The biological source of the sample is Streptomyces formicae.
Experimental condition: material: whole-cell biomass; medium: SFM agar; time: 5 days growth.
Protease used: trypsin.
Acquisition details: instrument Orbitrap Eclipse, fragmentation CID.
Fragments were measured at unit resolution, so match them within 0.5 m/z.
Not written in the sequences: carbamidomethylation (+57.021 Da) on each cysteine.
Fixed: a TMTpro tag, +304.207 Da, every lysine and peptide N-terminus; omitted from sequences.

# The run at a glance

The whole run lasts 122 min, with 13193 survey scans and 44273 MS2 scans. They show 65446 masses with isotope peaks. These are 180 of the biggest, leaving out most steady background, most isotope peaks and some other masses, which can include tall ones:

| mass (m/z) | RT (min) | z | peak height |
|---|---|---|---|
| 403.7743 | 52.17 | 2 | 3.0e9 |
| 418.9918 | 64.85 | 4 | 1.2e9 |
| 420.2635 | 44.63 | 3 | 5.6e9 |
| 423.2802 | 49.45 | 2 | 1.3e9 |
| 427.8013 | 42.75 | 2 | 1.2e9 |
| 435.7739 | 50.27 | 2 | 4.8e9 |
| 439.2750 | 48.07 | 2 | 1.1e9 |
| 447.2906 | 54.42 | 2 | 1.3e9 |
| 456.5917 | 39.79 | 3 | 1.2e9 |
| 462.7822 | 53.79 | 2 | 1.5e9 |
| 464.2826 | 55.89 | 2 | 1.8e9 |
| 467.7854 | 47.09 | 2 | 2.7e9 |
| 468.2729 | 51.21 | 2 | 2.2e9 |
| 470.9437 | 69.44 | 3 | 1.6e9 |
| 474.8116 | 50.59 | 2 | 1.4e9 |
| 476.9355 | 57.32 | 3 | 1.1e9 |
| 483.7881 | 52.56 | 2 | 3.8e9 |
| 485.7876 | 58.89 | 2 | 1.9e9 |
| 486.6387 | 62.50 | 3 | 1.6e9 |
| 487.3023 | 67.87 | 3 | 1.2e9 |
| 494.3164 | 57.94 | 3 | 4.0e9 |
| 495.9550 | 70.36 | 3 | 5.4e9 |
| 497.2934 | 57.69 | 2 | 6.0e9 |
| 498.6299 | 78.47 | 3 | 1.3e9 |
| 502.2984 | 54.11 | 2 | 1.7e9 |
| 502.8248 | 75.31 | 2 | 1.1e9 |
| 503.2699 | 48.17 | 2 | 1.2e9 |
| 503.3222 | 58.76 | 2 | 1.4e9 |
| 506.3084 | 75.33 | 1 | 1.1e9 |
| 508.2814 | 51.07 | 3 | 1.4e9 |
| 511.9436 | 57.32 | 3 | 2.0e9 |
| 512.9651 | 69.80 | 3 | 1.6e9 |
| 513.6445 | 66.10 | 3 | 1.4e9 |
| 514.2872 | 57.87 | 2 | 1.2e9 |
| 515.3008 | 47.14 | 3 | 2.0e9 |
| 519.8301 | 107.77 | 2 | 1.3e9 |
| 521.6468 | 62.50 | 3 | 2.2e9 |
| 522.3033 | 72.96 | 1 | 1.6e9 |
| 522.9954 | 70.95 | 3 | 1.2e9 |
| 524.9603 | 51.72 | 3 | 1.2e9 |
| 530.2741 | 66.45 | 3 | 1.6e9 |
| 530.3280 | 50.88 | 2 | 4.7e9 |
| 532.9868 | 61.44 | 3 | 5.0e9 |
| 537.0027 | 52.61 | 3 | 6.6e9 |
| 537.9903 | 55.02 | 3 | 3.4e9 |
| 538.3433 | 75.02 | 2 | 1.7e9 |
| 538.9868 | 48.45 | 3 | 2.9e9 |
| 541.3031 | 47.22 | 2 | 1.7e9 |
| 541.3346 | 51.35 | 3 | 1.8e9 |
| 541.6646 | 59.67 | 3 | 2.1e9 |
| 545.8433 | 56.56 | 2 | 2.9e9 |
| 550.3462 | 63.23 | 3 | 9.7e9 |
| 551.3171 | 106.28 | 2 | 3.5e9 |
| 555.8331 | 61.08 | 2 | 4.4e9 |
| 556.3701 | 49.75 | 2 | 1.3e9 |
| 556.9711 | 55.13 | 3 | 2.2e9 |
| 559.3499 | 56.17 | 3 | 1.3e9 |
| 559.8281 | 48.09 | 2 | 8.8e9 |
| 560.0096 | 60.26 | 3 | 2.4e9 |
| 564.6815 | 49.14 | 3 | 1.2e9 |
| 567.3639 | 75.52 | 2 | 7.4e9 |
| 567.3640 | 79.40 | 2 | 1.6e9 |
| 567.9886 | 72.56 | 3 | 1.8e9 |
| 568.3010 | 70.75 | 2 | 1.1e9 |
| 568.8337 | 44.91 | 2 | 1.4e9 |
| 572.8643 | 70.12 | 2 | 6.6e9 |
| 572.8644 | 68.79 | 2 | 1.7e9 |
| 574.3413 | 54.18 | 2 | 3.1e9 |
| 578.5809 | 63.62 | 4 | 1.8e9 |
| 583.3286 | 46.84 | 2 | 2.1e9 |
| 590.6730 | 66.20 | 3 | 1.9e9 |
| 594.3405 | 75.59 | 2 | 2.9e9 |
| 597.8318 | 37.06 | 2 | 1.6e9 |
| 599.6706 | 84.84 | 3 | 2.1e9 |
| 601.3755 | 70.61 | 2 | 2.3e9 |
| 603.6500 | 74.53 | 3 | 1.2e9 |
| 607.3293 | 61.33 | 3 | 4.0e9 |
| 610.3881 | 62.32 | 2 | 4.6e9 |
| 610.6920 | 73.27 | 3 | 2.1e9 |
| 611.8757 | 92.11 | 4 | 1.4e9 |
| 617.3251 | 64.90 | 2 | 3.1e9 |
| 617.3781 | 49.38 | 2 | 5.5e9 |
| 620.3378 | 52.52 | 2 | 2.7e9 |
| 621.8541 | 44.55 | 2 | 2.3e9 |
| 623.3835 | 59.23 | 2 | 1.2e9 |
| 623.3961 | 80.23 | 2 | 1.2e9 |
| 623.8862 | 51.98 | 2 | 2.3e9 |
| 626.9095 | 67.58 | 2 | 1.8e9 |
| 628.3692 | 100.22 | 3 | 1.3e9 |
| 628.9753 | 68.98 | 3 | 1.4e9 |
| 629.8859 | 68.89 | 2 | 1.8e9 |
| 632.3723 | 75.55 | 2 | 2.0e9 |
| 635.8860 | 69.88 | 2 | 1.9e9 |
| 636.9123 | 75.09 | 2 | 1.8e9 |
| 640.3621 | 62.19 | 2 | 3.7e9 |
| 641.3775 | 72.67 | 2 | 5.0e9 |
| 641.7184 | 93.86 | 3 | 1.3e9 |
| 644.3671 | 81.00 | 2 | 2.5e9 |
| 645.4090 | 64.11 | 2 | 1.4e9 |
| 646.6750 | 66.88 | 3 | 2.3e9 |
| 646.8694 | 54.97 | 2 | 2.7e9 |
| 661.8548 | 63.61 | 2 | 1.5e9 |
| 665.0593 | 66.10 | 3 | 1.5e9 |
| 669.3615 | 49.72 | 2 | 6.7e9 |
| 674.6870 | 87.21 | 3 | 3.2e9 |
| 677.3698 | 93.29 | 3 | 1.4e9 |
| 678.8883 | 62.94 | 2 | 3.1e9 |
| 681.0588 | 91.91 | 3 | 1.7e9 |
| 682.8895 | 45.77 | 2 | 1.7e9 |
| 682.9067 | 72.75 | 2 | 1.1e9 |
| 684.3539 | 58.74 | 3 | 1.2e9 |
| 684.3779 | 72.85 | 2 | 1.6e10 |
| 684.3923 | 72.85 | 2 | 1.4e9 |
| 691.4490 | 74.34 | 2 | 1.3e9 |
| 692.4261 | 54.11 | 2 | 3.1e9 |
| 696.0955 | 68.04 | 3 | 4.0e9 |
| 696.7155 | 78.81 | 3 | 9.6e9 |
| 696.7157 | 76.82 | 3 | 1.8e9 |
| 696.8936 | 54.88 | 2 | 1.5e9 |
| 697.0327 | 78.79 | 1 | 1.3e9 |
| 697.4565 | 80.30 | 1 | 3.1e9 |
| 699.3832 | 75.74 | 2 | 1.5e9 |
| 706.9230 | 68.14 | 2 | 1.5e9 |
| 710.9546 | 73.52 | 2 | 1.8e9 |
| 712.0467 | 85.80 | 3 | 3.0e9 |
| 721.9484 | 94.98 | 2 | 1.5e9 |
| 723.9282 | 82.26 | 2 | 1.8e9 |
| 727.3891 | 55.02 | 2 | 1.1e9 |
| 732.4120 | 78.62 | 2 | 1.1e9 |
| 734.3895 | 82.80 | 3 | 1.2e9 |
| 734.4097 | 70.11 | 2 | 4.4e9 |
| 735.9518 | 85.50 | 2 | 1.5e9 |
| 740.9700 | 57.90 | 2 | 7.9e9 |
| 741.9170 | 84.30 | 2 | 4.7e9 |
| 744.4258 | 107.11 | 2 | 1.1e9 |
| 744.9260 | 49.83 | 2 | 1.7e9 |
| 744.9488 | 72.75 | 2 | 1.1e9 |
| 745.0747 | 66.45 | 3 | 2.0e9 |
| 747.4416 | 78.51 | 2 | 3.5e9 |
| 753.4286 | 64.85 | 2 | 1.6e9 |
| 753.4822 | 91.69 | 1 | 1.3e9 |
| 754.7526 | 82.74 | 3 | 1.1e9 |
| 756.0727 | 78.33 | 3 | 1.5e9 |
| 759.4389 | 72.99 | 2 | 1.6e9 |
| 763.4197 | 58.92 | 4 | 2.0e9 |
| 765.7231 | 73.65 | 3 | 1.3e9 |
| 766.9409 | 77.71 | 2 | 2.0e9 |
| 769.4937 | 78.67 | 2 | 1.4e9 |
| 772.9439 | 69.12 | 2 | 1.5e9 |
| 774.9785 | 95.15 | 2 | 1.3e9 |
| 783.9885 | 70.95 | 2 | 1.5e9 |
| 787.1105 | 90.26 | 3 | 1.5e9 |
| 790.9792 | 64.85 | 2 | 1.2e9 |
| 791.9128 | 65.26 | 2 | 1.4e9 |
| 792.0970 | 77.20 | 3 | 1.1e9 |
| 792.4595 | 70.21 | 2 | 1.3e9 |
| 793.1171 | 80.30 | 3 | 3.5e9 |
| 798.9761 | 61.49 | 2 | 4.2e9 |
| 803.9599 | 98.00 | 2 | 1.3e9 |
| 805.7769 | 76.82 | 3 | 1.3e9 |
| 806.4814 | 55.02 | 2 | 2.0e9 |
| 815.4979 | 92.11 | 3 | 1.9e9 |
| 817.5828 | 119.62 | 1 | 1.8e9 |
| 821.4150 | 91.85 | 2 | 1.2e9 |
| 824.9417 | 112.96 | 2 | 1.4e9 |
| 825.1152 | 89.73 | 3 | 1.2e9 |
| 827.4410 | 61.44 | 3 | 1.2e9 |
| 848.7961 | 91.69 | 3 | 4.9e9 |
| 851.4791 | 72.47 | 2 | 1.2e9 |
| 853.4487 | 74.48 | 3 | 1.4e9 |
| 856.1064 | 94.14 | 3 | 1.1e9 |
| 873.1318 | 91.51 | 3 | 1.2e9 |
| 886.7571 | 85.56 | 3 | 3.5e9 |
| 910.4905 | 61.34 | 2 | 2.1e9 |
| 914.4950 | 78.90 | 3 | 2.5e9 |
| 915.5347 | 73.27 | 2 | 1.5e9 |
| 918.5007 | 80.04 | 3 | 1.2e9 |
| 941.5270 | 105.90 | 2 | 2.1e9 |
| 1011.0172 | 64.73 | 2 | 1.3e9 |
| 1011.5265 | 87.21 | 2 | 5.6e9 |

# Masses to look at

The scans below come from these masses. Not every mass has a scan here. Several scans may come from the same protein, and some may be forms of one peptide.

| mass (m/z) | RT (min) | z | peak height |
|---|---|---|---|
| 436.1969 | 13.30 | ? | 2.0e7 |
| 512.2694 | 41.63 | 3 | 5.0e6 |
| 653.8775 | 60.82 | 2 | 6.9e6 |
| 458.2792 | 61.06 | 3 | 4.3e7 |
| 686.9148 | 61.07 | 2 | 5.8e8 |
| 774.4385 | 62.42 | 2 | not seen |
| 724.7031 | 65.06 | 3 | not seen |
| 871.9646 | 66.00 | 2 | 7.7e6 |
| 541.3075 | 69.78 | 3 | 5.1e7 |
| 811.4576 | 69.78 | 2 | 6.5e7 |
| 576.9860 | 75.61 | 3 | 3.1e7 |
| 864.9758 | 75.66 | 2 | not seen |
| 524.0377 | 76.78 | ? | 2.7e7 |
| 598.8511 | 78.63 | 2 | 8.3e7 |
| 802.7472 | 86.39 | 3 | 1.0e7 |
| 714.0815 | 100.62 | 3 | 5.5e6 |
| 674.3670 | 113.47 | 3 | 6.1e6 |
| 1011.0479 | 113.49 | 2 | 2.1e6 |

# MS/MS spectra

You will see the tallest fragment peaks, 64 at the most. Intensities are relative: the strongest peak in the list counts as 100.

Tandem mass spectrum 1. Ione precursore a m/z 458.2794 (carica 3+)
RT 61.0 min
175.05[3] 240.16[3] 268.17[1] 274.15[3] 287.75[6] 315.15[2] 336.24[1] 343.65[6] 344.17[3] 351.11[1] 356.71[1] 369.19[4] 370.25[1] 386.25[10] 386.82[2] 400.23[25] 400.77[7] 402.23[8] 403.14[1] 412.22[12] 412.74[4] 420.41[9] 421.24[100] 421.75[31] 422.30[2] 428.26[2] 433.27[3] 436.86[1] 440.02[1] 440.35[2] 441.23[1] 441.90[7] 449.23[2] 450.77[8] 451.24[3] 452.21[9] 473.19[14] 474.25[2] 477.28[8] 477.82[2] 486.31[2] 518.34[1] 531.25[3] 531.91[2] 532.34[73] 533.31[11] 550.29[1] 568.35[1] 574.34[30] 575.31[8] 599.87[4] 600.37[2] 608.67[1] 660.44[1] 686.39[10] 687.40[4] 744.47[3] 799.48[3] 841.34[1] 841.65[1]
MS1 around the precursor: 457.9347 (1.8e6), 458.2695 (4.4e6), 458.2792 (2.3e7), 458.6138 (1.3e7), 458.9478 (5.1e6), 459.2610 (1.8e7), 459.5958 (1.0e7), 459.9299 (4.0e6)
Peak assignments:
y1	175.05
y2	274.15
y5 2+	287.75
b5 2+	343.65
b6 2+	400.23
y3	402.23
y3 isotope	403.14
y8-H2O 2+	412.22
y8 2+	421.24
b2	433.27
b7-H2O 2+	441.90
b7 2+	450.77
precursor-H2O 3+	452.21
y4	473.19
y4 isotope	474.25
b8-H2O 2+	477.28
b8 2+	486.31
b3	532.34
b3 isotope	533.31
y5	574.34
y5 isotope	575.31
b10 2+	599.87
b5	686.39
y7	744.47
b6	799.48
Sequence: AGVPGITAQVR (prob. 99%)

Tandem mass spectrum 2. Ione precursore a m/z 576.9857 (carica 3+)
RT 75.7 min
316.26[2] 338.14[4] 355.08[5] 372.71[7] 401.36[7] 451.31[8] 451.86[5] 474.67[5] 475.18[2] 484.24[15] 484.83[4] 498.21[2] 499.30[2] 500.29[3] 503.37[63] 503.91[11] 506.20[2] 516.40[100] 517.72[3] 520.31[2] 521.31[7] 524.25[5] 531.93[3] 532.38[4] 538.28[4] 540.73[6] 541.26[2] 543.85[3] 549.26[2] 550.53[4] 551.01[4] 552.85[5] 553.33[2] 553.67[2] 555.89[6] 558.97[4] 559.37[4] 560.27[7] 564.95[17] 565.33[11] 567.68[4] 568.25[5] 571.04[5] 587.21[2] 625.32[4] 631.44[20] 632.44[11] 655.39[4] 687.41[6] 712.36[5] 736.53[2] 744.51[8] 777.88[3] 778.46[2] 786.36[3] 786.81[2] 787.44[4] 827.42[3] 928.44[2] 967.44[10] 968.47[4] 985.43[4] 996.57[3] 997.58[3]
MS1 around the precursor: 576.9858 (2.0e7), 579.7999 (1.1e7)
Peak assignments:
y2	338.14
y3	451.31
y9-H2O 2+	484.24
y4-H2O	520.31
y4-NH3	521.31
a3	532.38
y4	538.28
y5	625.32
b4	631.44
y6	712.36
b5	744.51
y7	827.42
y8	928.44
y9-H2O	967.44
y9	985.43
Sequence: LAAALGTDSSSLYR (prob. 99%)

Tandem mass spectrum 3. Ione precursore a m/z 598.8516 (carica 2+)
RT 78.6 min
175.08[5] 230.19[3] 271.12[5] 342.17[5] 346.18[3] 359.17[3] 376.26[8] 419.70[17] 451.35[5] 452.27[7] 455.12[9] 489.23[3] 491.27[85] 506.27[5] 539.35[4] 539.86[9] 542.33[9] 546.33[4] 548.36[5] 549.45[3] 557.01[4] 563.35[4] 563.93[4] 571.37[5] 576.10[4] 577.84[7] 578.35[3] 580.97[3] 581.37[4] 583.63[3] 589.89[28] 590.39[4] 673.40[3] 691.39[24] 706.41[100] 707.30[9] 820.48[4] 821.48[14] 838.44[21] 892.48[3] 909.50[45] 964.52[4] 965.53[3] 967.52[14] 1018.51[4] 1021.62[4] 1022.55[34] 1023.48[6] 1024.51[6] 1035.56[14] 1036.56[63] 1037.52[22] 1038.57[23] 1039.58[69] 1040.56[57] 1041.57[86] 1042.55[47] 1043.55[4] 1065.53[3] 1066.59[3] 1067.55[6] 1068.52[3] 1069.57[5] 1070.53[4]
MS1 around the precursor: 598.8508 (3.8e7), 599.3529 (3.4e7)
Peak assignments:
y1	175.08
y2-NH3	271.12
y3-NH3	342.17
y3	359.17
b1	376.26
y4-NH3	489.23
b2	491.27
y4	506.27
b3	578.35
precursor-H2O 2+	589.89
b4-H2O	673.40
b4	691.39
y6	706.41
y6 isotope	707.30
b5-H2O	820.48
y7	821.48
b5	838.44
b6	909.50
b7	1022.55
b7 isotope	1023.48
Sequence: ADSLFALR (prob. 99%)

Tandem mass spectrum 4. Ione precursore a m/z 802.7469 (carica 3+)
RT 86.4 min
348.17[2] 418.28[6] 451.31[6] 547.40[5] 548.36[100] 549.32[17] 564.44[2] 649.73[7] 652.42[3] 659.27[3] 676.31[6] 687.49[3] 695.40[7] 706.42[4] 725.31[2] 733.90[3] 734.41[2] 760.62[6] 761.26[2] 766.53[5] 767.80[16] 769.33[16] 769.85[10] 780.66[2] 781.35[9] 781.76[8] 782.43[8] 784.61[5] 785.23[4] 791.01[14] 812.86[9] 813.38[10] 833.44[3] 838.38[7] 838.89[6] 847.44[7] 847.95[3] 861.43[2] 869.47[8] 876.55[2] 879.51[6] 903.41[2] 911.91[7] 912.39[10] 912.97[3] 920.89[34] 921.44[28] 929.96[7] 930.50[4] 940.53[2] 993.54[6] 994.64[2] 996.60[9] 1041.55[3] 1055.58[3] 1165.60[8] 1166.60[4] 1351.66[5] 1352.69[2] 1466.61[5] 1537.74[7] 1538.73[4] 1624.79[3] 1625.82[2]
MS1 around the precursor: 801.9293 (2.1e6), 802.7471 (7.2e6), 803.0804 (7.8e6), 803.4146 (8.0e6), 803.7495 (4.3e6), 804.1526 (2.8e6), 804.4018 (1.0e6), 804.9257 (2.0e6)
Peak assignments:
y3 2+	348.17
b1	418.28
y1	451.31
y2	548.36
y2 isotope	549.32
b3	652.42
b9 2+	676.31
y3	695.40
b10 2+	733.90
b4	766.53
b11 2+	769.33
b12 2+	813.38
b13-H2O 2+	847.44
b5-H2O	861.43
y5	869.47
b5	879.51
b14-H2O 2+	920.89
b14 2+	929.96
y6	940.53
b6	993.54
b6 isotope	994.64
y7	1055.58
b8	1165.60
b8 isotope	1166.60
b9	1351.66
b9 isotope	1352.69
b10	1466.61
b11	1537.74
b11 isotope	1538.73
b12	1624.79
b12 isotope	1625.82
Sequence: LSFNLNGDWDASSM[Oxidation]PK (prob. 99%)

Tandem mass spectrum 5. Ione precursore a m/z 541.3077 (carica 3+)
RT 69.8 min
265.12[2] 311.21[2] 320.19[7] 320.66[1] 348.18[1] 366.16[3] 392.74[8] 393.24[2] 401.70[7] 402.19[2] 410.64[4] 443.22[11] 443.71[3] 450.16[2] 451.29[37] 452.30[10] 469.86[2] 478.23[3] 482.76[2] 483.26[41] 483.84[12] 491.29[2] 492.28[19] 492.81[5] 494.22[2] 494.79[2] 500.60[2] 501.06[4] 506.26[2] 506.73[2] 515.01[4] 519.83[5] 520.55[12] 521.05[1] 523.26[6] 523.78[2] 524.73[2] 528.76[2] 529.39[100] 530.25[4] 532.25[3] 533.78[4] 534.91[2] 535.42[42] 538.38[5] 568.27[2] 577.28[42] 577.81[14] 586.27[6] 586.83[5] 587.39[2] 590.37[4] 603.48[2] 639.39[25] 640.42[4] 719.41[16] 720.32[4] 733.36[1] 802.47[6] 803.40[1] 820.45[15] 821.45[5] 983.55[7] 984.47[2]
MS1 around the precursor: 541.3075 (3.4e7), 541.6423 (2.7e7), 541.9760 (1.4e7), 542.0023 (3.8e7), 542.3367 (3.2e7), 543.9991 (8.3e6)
Peak assignments:
y3 2+	320.19
y4-H2O 2+	392.74
b4 2+	410.64
y5-H2O 2+	443.22
y1	451.29
b5-H2O 2+	483.26
b5 2+	492.28
b6-H2O 2+	533.78
precursor-H2O 3+	535.42
y2	538.38
b7-H2O 2+	577.28
b7 2+	586.27
b2	590.37
y3	639.39
y3 isotope	640.42
b3	719.41
b3 isotope	720.32
b4	820.45
b4 isotope	821.45
b5	983.55
b5 isotope	984.47
Sequence: WVETYTSK (prob. 99%)

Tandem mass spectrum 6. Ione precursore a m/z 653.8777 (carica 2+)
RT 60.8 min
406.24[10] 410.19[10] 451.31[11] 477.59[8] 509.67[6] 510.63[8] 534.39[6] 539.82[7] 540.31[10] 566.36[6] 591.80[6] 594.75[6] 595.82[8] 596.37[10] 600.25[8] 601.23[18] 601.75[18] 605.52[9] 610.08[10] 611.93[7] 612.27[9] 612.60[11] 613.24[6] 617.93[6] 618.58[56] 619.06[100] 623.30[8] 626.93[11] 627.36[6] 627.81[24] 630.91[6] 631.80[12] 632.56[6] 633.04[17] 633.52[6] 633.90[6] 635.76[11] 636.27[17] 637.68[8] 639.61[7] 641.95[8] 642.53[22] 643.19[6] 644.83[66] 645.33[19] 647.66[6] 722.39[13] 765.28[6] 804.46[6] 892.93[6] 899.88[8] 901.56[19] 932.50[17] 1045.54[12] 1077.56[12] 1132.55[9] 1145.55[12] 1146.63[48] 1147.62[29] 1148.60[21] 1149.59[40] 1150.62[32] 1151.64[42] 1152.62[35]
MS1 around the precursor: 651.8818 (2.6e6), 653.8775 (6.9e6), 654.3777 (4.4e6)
Peak assignments:
b1	406.24
y8 2+	451.31
b2	534.39
y6	642.53
precursor-H2O 2+	644.83
b4	722.39
y8	901.56
b6	932.50
b7	1045.54
b8	1132.55
Sequence: TQMGPLISR (prob. 99%)

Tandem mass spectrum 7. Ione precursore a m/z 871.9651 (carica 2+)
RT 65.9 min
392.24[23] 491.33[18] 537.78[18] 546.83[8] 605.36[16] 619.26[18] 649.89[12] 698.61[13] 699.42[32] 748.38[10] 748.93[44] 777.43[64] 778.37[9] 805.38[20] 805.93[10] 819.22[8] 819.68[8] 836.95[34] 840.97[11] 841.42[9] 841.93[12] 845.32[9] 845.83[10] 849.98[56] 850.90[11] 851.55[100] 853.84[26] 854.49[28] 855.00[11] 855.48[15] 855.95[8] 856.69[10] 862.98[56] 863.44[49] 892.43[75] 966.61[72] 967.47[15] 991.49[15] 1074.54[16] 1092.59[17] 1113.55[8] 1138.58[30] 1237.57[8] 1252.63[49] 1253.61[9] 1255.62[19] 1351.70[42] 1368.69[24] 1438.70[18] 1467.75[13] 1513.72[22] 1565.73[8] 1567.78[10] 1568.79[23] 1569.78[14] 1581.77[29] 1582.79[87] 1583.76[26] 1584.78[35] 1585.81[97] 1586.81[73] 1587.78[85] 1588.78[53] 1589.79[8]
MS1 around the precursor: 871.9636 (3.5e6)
Peak assignments:
b1	392.24
b2	491.33
b8 2+	546.83
b3	605.36
b5	777.43
b5 isotope	778.37
y7	851.55
precursor-H2O 2+	862.98
b6	892.43
y8	966.61
y8 isotope	967.47
b7	991.49
b8-H2O	1074.54
b8	1092.59
y10	1138.58
b9-H2O	1237.57
y11	1252.63
y11 isotope	1253.61
b9	1255.62
y12	1351.70
b10	1368.69
b11	1467.75
b12	1568.79
b12 isotope	1569.78
Sequence: SVNGDDVTYIVTR (prob. 99%)

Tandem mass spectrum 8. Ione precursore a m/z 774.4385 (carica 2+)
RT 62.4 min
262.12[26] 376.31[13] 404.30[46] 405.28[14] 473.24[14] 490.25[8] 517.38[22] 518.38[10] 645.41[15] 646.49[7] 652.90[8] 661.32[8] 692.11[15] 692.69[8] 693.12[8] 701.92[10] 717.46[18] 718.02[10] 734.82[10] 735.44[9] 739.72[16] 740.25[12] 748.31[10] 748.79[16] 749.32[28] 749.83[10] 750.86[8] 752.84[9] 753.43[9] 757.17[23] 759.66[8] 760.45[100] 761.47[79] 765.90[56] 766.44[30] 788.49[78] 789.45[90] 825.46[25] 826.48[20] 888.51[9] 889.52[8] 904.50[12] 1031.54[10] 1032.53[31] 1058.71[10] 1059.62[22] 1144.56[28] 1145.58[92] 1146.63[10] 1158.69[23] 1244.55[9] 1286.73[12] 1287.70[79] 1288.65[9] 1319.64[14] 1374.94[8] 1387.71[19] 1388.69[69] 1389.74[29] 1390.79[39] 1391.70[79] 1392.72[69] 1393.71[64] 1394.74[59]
Peak assignments:
y2	262.12
a1	376.31
b1	404.30
b1 isotope	405.28
y4-NH3	473.24
y4	490.25
b2	517.38
b2 isotope	518.38
b3	645.41
b3 isotope	646.49
b4	760.45
precursor-H2O 2+	765.90
y7	788.49
b5	888.51
y9	1031.54
b7	1058.71
y10	1144.56
b9	1286.73
Sequence: VLQDQGLVESR (prob. 99%)

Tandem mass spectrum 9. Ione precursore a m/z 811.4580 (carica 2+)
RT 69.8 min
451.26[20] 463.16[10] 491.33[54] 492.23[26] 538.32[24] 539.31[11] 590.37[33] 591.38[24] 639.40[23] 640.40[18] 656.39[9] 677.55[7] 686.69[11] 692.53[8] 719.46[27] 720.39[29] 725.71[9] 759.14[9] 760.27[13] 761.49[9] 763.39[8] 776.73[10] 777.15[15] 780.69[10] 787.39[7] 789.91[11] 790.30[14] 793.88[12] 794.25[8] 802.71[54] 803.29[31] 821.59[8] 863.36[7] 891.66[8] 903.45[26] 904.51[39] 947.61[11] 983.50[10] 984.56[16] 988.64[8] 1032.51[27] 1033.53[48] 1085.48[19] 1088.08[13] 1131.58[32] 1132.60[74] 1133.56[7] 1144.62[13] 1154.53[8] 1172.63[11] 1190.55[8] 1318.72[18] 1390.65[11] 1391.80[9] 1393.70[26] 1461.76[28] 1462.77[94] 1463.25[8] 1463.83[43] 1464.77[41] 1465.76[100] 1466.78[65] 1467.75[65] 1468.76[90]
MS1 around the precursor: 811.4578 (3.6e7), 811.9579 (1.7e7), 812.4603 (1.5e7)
Same neutral mass as scan 5, at another charge and at about the same time. Recurring here: that scan's b2, b3, b5, y1, y2 and y3.
Peak assignments:
y1	451.26
b1	491.33
y2	538.32
y2 isotope	539.31
b2	590.37
y3	639.40
b3	719.46
precursor-H2O 2+	802.71
precursor-NH3 2+	803.29
y5	903.45
b5	983.50
y6	1032.51
y7	1131.58
b7-NH3	1154.53
Sequence: WVETYTSK (prob. 99%)

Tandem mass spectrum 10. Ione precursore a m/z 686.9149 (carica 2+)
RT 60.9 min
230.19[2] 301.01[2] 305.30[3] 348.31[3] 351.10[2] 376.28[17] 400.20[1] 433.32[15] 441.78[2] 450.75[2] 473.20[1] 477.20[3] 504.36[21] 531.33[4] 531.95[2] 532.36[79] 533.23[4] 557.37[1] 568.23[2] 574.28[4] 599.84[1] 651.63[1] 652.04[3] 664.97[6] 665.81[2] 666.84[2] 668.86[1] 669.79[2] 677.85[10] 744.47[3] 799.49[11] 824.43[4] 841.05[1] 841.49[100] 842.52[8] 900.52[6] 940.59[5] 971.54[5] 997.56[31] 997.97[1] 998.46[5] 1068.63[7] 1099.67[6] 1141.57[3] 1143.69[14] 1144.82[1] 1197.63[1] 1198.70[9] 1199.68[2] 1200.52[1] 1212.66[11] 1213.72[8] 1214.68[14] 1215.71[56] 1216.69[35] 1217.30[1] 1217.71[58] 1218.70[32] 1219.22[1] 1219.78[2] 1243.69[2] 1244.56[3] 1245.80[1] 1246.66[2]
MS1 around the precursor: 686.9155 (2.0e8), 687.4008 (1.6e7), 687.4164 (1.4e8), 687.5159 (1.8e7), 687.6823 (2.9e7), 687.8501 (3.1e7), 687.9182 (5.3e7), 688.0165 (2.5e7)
Same neutral mass as scan 1, in a different charge state and at about the same time. Shared peaks include scan 1's b2, b3, b6, y5 and y7.
Peak assignments:
a1	348.31
b1	376.28
b2	433.32
a3	504.36
b3	532.36
b3 isotope	533.23
y5	574.28
precursor-H2O 2+	677.85
y7	744.47
b6	799.49
y8-NH3	824.43
y8	841.49
y8 isotope	842.52
b7	900.52
y9	940.59
b8	971.54
y10	997.56
b9	1099.67
b10	1198.70
b10 isotope	1199.68
Sequence: AGVPGITAQVR (prob. 99%)

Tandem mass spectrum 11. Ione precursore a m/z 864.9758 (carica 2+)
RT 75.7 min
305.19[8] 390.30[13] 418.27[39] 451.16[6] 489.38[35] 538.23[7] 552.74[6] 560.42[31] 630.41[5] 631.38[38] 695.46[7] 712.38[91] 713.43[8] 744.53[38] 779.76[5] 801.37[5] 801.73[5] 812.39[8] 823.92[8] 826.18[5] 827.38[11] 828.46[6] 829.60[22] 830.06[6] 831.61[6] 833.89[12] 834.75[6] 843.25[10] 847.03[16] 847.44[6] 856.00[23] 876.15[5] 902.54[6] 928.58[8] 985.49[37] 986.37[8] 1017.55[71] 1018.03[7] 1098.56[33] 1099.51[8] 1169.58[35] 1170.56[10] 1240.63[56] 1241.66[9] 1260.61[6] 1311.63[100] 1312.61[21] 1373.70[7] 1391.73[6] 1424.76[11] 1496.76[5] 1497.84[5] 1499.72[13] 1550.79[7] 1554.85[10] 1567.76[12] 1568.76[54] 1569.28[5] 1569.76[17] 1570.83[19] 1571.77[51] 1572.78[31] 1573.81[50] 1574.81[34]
The same neutral mass as scan 2, in a different charge state and at about the same time. The peaks in common include scan 2's b4, b5, y3, y4, y6, y7, y8 and y9.
Peak assignments:
a1	390.30
b1	418.27
y3	451.16
b2	489.38
y4	538.23
b3	560.42
b4	631.38
y6-NH3	695.46
y6	712.38
y6 isotope	713.43
b5	744.53
b6	801.73
y7	827.38
y7 isotope	828.46
precursor-H2O 2+	856.00
b7	902.54
y8	928.58
y9	985.49
y9 isotope	986.37
b8	1017.55
y10	1098.56
y10 isotope	1099.51
y11	1169.58
y11 isotope	1170.56
y12	1240.63
y12 isotope	1241.66
b11-H2O	1260.61
y13	1311.63
y13 isotope	1312.61
b12-H2O	1373.70
b12	1391.73
b13	1554.85
Sequence: LAAALGTDSSSLYR (prob. 99%)

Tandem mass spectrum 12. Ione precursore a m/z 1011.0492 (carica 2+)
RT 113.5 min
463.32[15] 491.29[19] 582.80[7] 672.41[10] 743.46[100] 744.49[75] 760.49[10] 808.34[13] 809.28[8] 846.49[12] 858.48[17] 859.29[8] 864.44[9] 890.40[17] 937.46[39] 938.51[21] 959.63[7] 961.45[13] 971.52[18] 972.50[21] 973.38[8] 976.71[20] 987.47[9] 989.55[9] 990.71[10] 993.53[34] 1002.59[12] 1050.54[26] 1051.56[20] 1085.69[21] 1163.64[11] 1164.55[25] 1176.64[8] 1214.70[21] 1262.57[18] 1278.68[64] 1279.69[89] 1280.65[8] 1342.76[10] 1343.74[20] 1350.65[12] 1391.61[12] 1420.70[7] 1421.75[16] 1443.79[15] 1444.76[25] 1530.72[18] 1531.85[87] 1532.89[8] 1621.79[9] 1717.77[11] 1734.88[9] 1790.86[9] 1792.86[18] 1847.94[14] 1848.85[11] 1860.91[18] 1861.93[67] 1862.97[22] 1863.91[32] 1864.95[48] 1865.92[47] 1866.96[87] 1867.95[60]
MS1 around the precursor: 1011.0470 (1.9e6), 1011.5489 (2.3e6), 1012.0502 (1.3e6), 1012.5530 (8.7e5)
Peak assignments:
a1	463.32
b1	491.29
y6	672.41
y7	743.46
b4	808.34
b4 isotope	809.28
y8	858.48
y8 isotope	859.29
b5	937.46
b5 isotope	938.51
y9	971.52
b6	1050.54
b6 isotope	1051.56
b7	1163.64
b8	1278.68
y12	1342.76
b10	1420.70
y13	1443.79
y14	1530.72
Sequence: WSTEEILDAAAELLR (prob. 99%)

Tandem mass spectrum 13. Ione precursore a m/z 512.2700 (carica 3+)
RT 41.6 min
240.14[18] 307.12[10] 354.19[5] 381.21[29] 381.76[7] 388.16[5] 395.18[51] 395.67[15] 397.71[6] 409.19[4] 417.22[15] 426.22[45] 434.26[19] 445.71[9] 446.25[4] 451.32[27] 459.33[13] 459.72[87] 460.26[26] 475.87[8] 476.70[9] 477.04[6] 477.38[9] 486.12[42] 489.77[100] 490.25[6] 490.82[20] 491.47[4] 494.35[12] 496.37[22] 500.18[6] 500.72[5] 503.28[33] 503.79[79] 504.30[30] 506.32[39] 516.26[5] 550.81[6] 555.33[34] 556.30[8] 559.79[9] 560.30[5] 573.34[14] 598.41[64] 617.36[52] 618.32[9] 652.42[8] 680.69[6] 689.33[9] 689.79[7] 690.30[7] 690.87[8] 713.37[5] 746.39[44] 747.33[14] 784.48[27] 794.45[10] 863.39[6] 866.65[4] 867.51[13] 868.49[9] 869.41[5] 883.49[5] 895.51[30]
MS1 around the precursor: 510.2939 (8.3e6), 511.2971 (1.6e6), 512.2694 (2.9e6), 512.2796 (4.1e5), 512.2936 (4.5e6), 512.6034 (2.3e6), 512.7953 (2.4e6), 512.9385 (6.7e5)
Peak assignments:
b4 2+	395.18
y4	417.22
b5 2+	459.72
precursor-H2O 3+	506.32
b6 2+	516.26
b7-H2O 2+	550.81
b2	555.33
b2 isotope	556.30
b7 2+	559.79
y6	617.36
y6 isotope	618.32
b3	652.42
y7	746.39
y7 isotope	747.33
y8	883.49
Sequence: SYPHELSGGQR (prob. 99%)

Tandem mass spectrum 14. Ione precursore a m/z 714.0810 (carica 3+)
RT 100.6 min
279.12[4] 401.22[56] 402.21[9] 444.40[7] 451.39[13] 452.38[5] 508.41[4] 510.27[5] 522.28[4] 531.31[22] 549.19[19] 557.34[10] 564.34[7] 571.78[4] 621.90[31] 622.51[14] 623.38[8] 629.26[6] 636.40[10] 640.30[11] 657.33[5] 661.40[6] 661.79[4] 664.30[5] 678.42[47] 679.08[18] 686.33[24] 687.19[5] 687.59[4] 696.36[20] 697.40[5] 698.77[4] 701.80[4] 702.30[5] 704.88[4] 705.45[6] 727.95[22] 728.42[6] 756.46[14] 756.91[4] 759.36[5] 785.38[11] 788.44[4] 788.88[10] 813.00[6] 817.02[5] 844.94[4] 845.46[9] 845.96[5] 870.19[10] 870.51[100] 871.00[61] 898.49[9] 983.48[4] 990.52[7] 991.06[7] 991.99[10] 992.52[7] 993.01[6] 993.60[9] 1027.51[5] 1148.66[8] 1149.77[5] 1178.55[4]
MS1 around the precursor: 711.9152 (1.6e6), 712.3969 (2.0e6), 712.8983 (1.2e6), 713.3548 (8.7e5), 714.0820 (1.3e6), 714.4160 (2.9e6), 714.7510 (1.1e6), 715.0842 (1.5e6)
Peak assignments:
y3	401.22
y3 isotope	402.21
b5 2+	444.40
b7 2+	557.34
b8 2+	621.90
y5	629.26
b9 2+	678.42
y6	686.33
y6 isotope	687.19
b10 2+	727.95
b11 2+	756.46
y7	785.38
b12 2+	813.00
b13 2+	870.51
y8	898.49
y9	1027.51
Sequence: RTPVELLELVGLDPER (prob. 99%)

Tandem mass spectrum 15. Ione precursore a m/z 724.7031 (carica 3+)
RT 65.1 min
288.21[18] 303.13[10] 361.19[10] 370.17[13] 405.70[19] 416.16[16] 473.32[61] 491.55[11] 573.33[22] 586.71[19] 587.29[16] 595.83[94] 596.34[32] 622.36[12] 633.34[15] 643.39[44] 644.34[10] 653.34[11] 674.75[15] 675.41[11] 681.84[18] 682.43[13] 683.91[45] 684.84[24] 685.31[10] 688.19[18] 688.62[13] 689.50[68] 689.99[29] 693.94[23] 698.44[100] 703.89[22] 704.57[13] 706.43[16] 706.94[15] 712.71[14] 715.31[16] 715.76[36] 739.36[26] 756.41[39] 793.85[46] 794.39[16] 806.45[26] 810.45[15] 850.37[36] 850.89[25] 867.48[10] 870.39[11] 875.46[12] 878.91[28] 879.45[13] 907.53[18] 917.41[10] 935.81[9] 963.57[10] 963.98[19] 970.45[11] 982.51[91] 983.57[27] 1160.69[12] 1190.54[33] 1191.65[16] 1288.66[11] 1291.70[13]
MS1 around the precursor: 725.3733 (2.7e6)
Peak assignments:
y2	303.13
y3	416.16
y4	473.32
y11 2+	595.83
b3-H2O	622.36
b10 2+	633.34
y6	643.39
y6 isotope	644.34
y12 2+	653.34
y13 2+	681.84
b11 2+	683.91
b4	739.36
b12-H2O 2+	756.41
b13 2+	793.85
y7	806.45
b5 or y16 2+	810.45
b14 2+	850.37
b6	867.48
b15 2+	878.91
y8	907.53
b16 2+	935.81
b7	982.51
b7 isotope	983.57
y11	1190.54
y11 isotope	1191.65
y12-NH3	1288.66
Sequence: TM[Oxidation]SVAGDPDATYGLGLQR (prob. 99%)

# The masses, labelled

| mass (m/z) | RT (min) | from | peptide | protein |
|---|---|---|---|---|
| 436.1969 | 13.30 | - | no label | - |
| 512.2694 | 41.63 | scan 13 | SYPHELSGGQR | Oligopeptide transport system permease protein OppB (A0A291Q8A5) |
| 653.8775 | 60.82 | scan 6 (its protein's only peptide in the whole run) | TQMGPLISR | Aldehyde dehydrogenase (A0ABY3WN96) (rests on one peptide) |
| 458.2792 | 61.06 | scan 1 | AGVPGITAQVR | D-alanyl-D-alanine carboxypeptidase (A0A291QMI9) |
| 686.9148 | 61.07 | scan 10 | AGVPGITAQVR | D-alanyl-D-alanine carboxypeptidase (A0A291QMI9) |
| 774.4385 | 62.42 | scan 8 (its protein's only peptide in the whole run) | VLQDQGLVESR | Transcriptional regulator, GntR family, in hypothetical Actinobacterial gene cluster (A0A291Q4K3) (rests on one peptide) |
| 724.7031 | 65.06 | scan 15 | TM[Oxidation]SVAGDPDATYGLGLQR | D-alanyl-D-alanine carboxypeptidase (A0A291QMI9) |
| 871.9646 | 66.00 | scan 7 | SVNGDDVTYIVTR | FO synthase (A0A291Q9Z5) |
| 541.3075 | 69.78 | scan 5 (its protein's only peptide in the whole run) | WVETYTSK | Lipoprotein (A0A291QDR2) (rests on one peptide) |
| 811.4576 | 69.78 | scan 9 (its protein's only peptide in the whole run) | WVETYTSK | Lipoprotein (A0A291QDR2) (rests on one peptide) |
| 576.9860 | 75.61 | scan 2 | LAAALGTDSSSLYR | Transcriptional regulator (A0A291Q3I2) |
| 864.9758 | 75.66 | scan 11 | LAAALGTDSSSLYR | Transcriptional regulator (A0A291Q3I2) |
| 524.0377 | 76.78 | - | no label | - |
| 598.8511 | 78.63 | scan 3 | ADSLFALR | FO synthase (A0A291Q9Z5) |
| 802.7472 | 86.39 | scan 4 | LSFNLNGDWDASSM[Oxidation]PK | D-alanyl-D-alanine carboxypeptidase (A0A291QMI9) |
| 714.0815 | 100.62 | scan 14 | RTPVELLELVGLDPER | Oligopeptide transport system permease protein OppB (A0A291Q8A5) |
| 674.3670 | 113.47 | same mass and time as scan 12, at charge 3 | WSTEEILDAAAELLR | Transcriptional regulator (A0A291Q3I2) |
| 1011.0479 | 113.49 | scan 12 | WSTEEILDAAAELLR | Transcriptional regulator (A0A291Q3I2) |

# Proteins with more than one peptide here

- Scans 1, 4, 10 and 15: 3 peptides of D-alanyl-D-alanine carboxypeptidase (KY5_7901, A0A291QMI9). These scans cover residues 54-64, 313-330 and 363-378 of its 387 residues.
- Scans 2, 11 and 12: 2 peptides of Transcriptional regulator (KY5_1027c, A0A291Q3I2). These scans cover residues 7-21 and 33-46 of its 227 residues.
- Scans 3 and 7: 2 peptides of FO synthase (KY5_3501c, A0A291Q9Z5). These scans cover residues 262-269 and 529-541 of its 869 residues.
- Scans 13 and 14: 2 peptides of Oligopeptide transport system permease protein OppB (KY5_2636, A0A291Q8A5). These scans cover residues 463-478 and 482-492 of its 688 residues.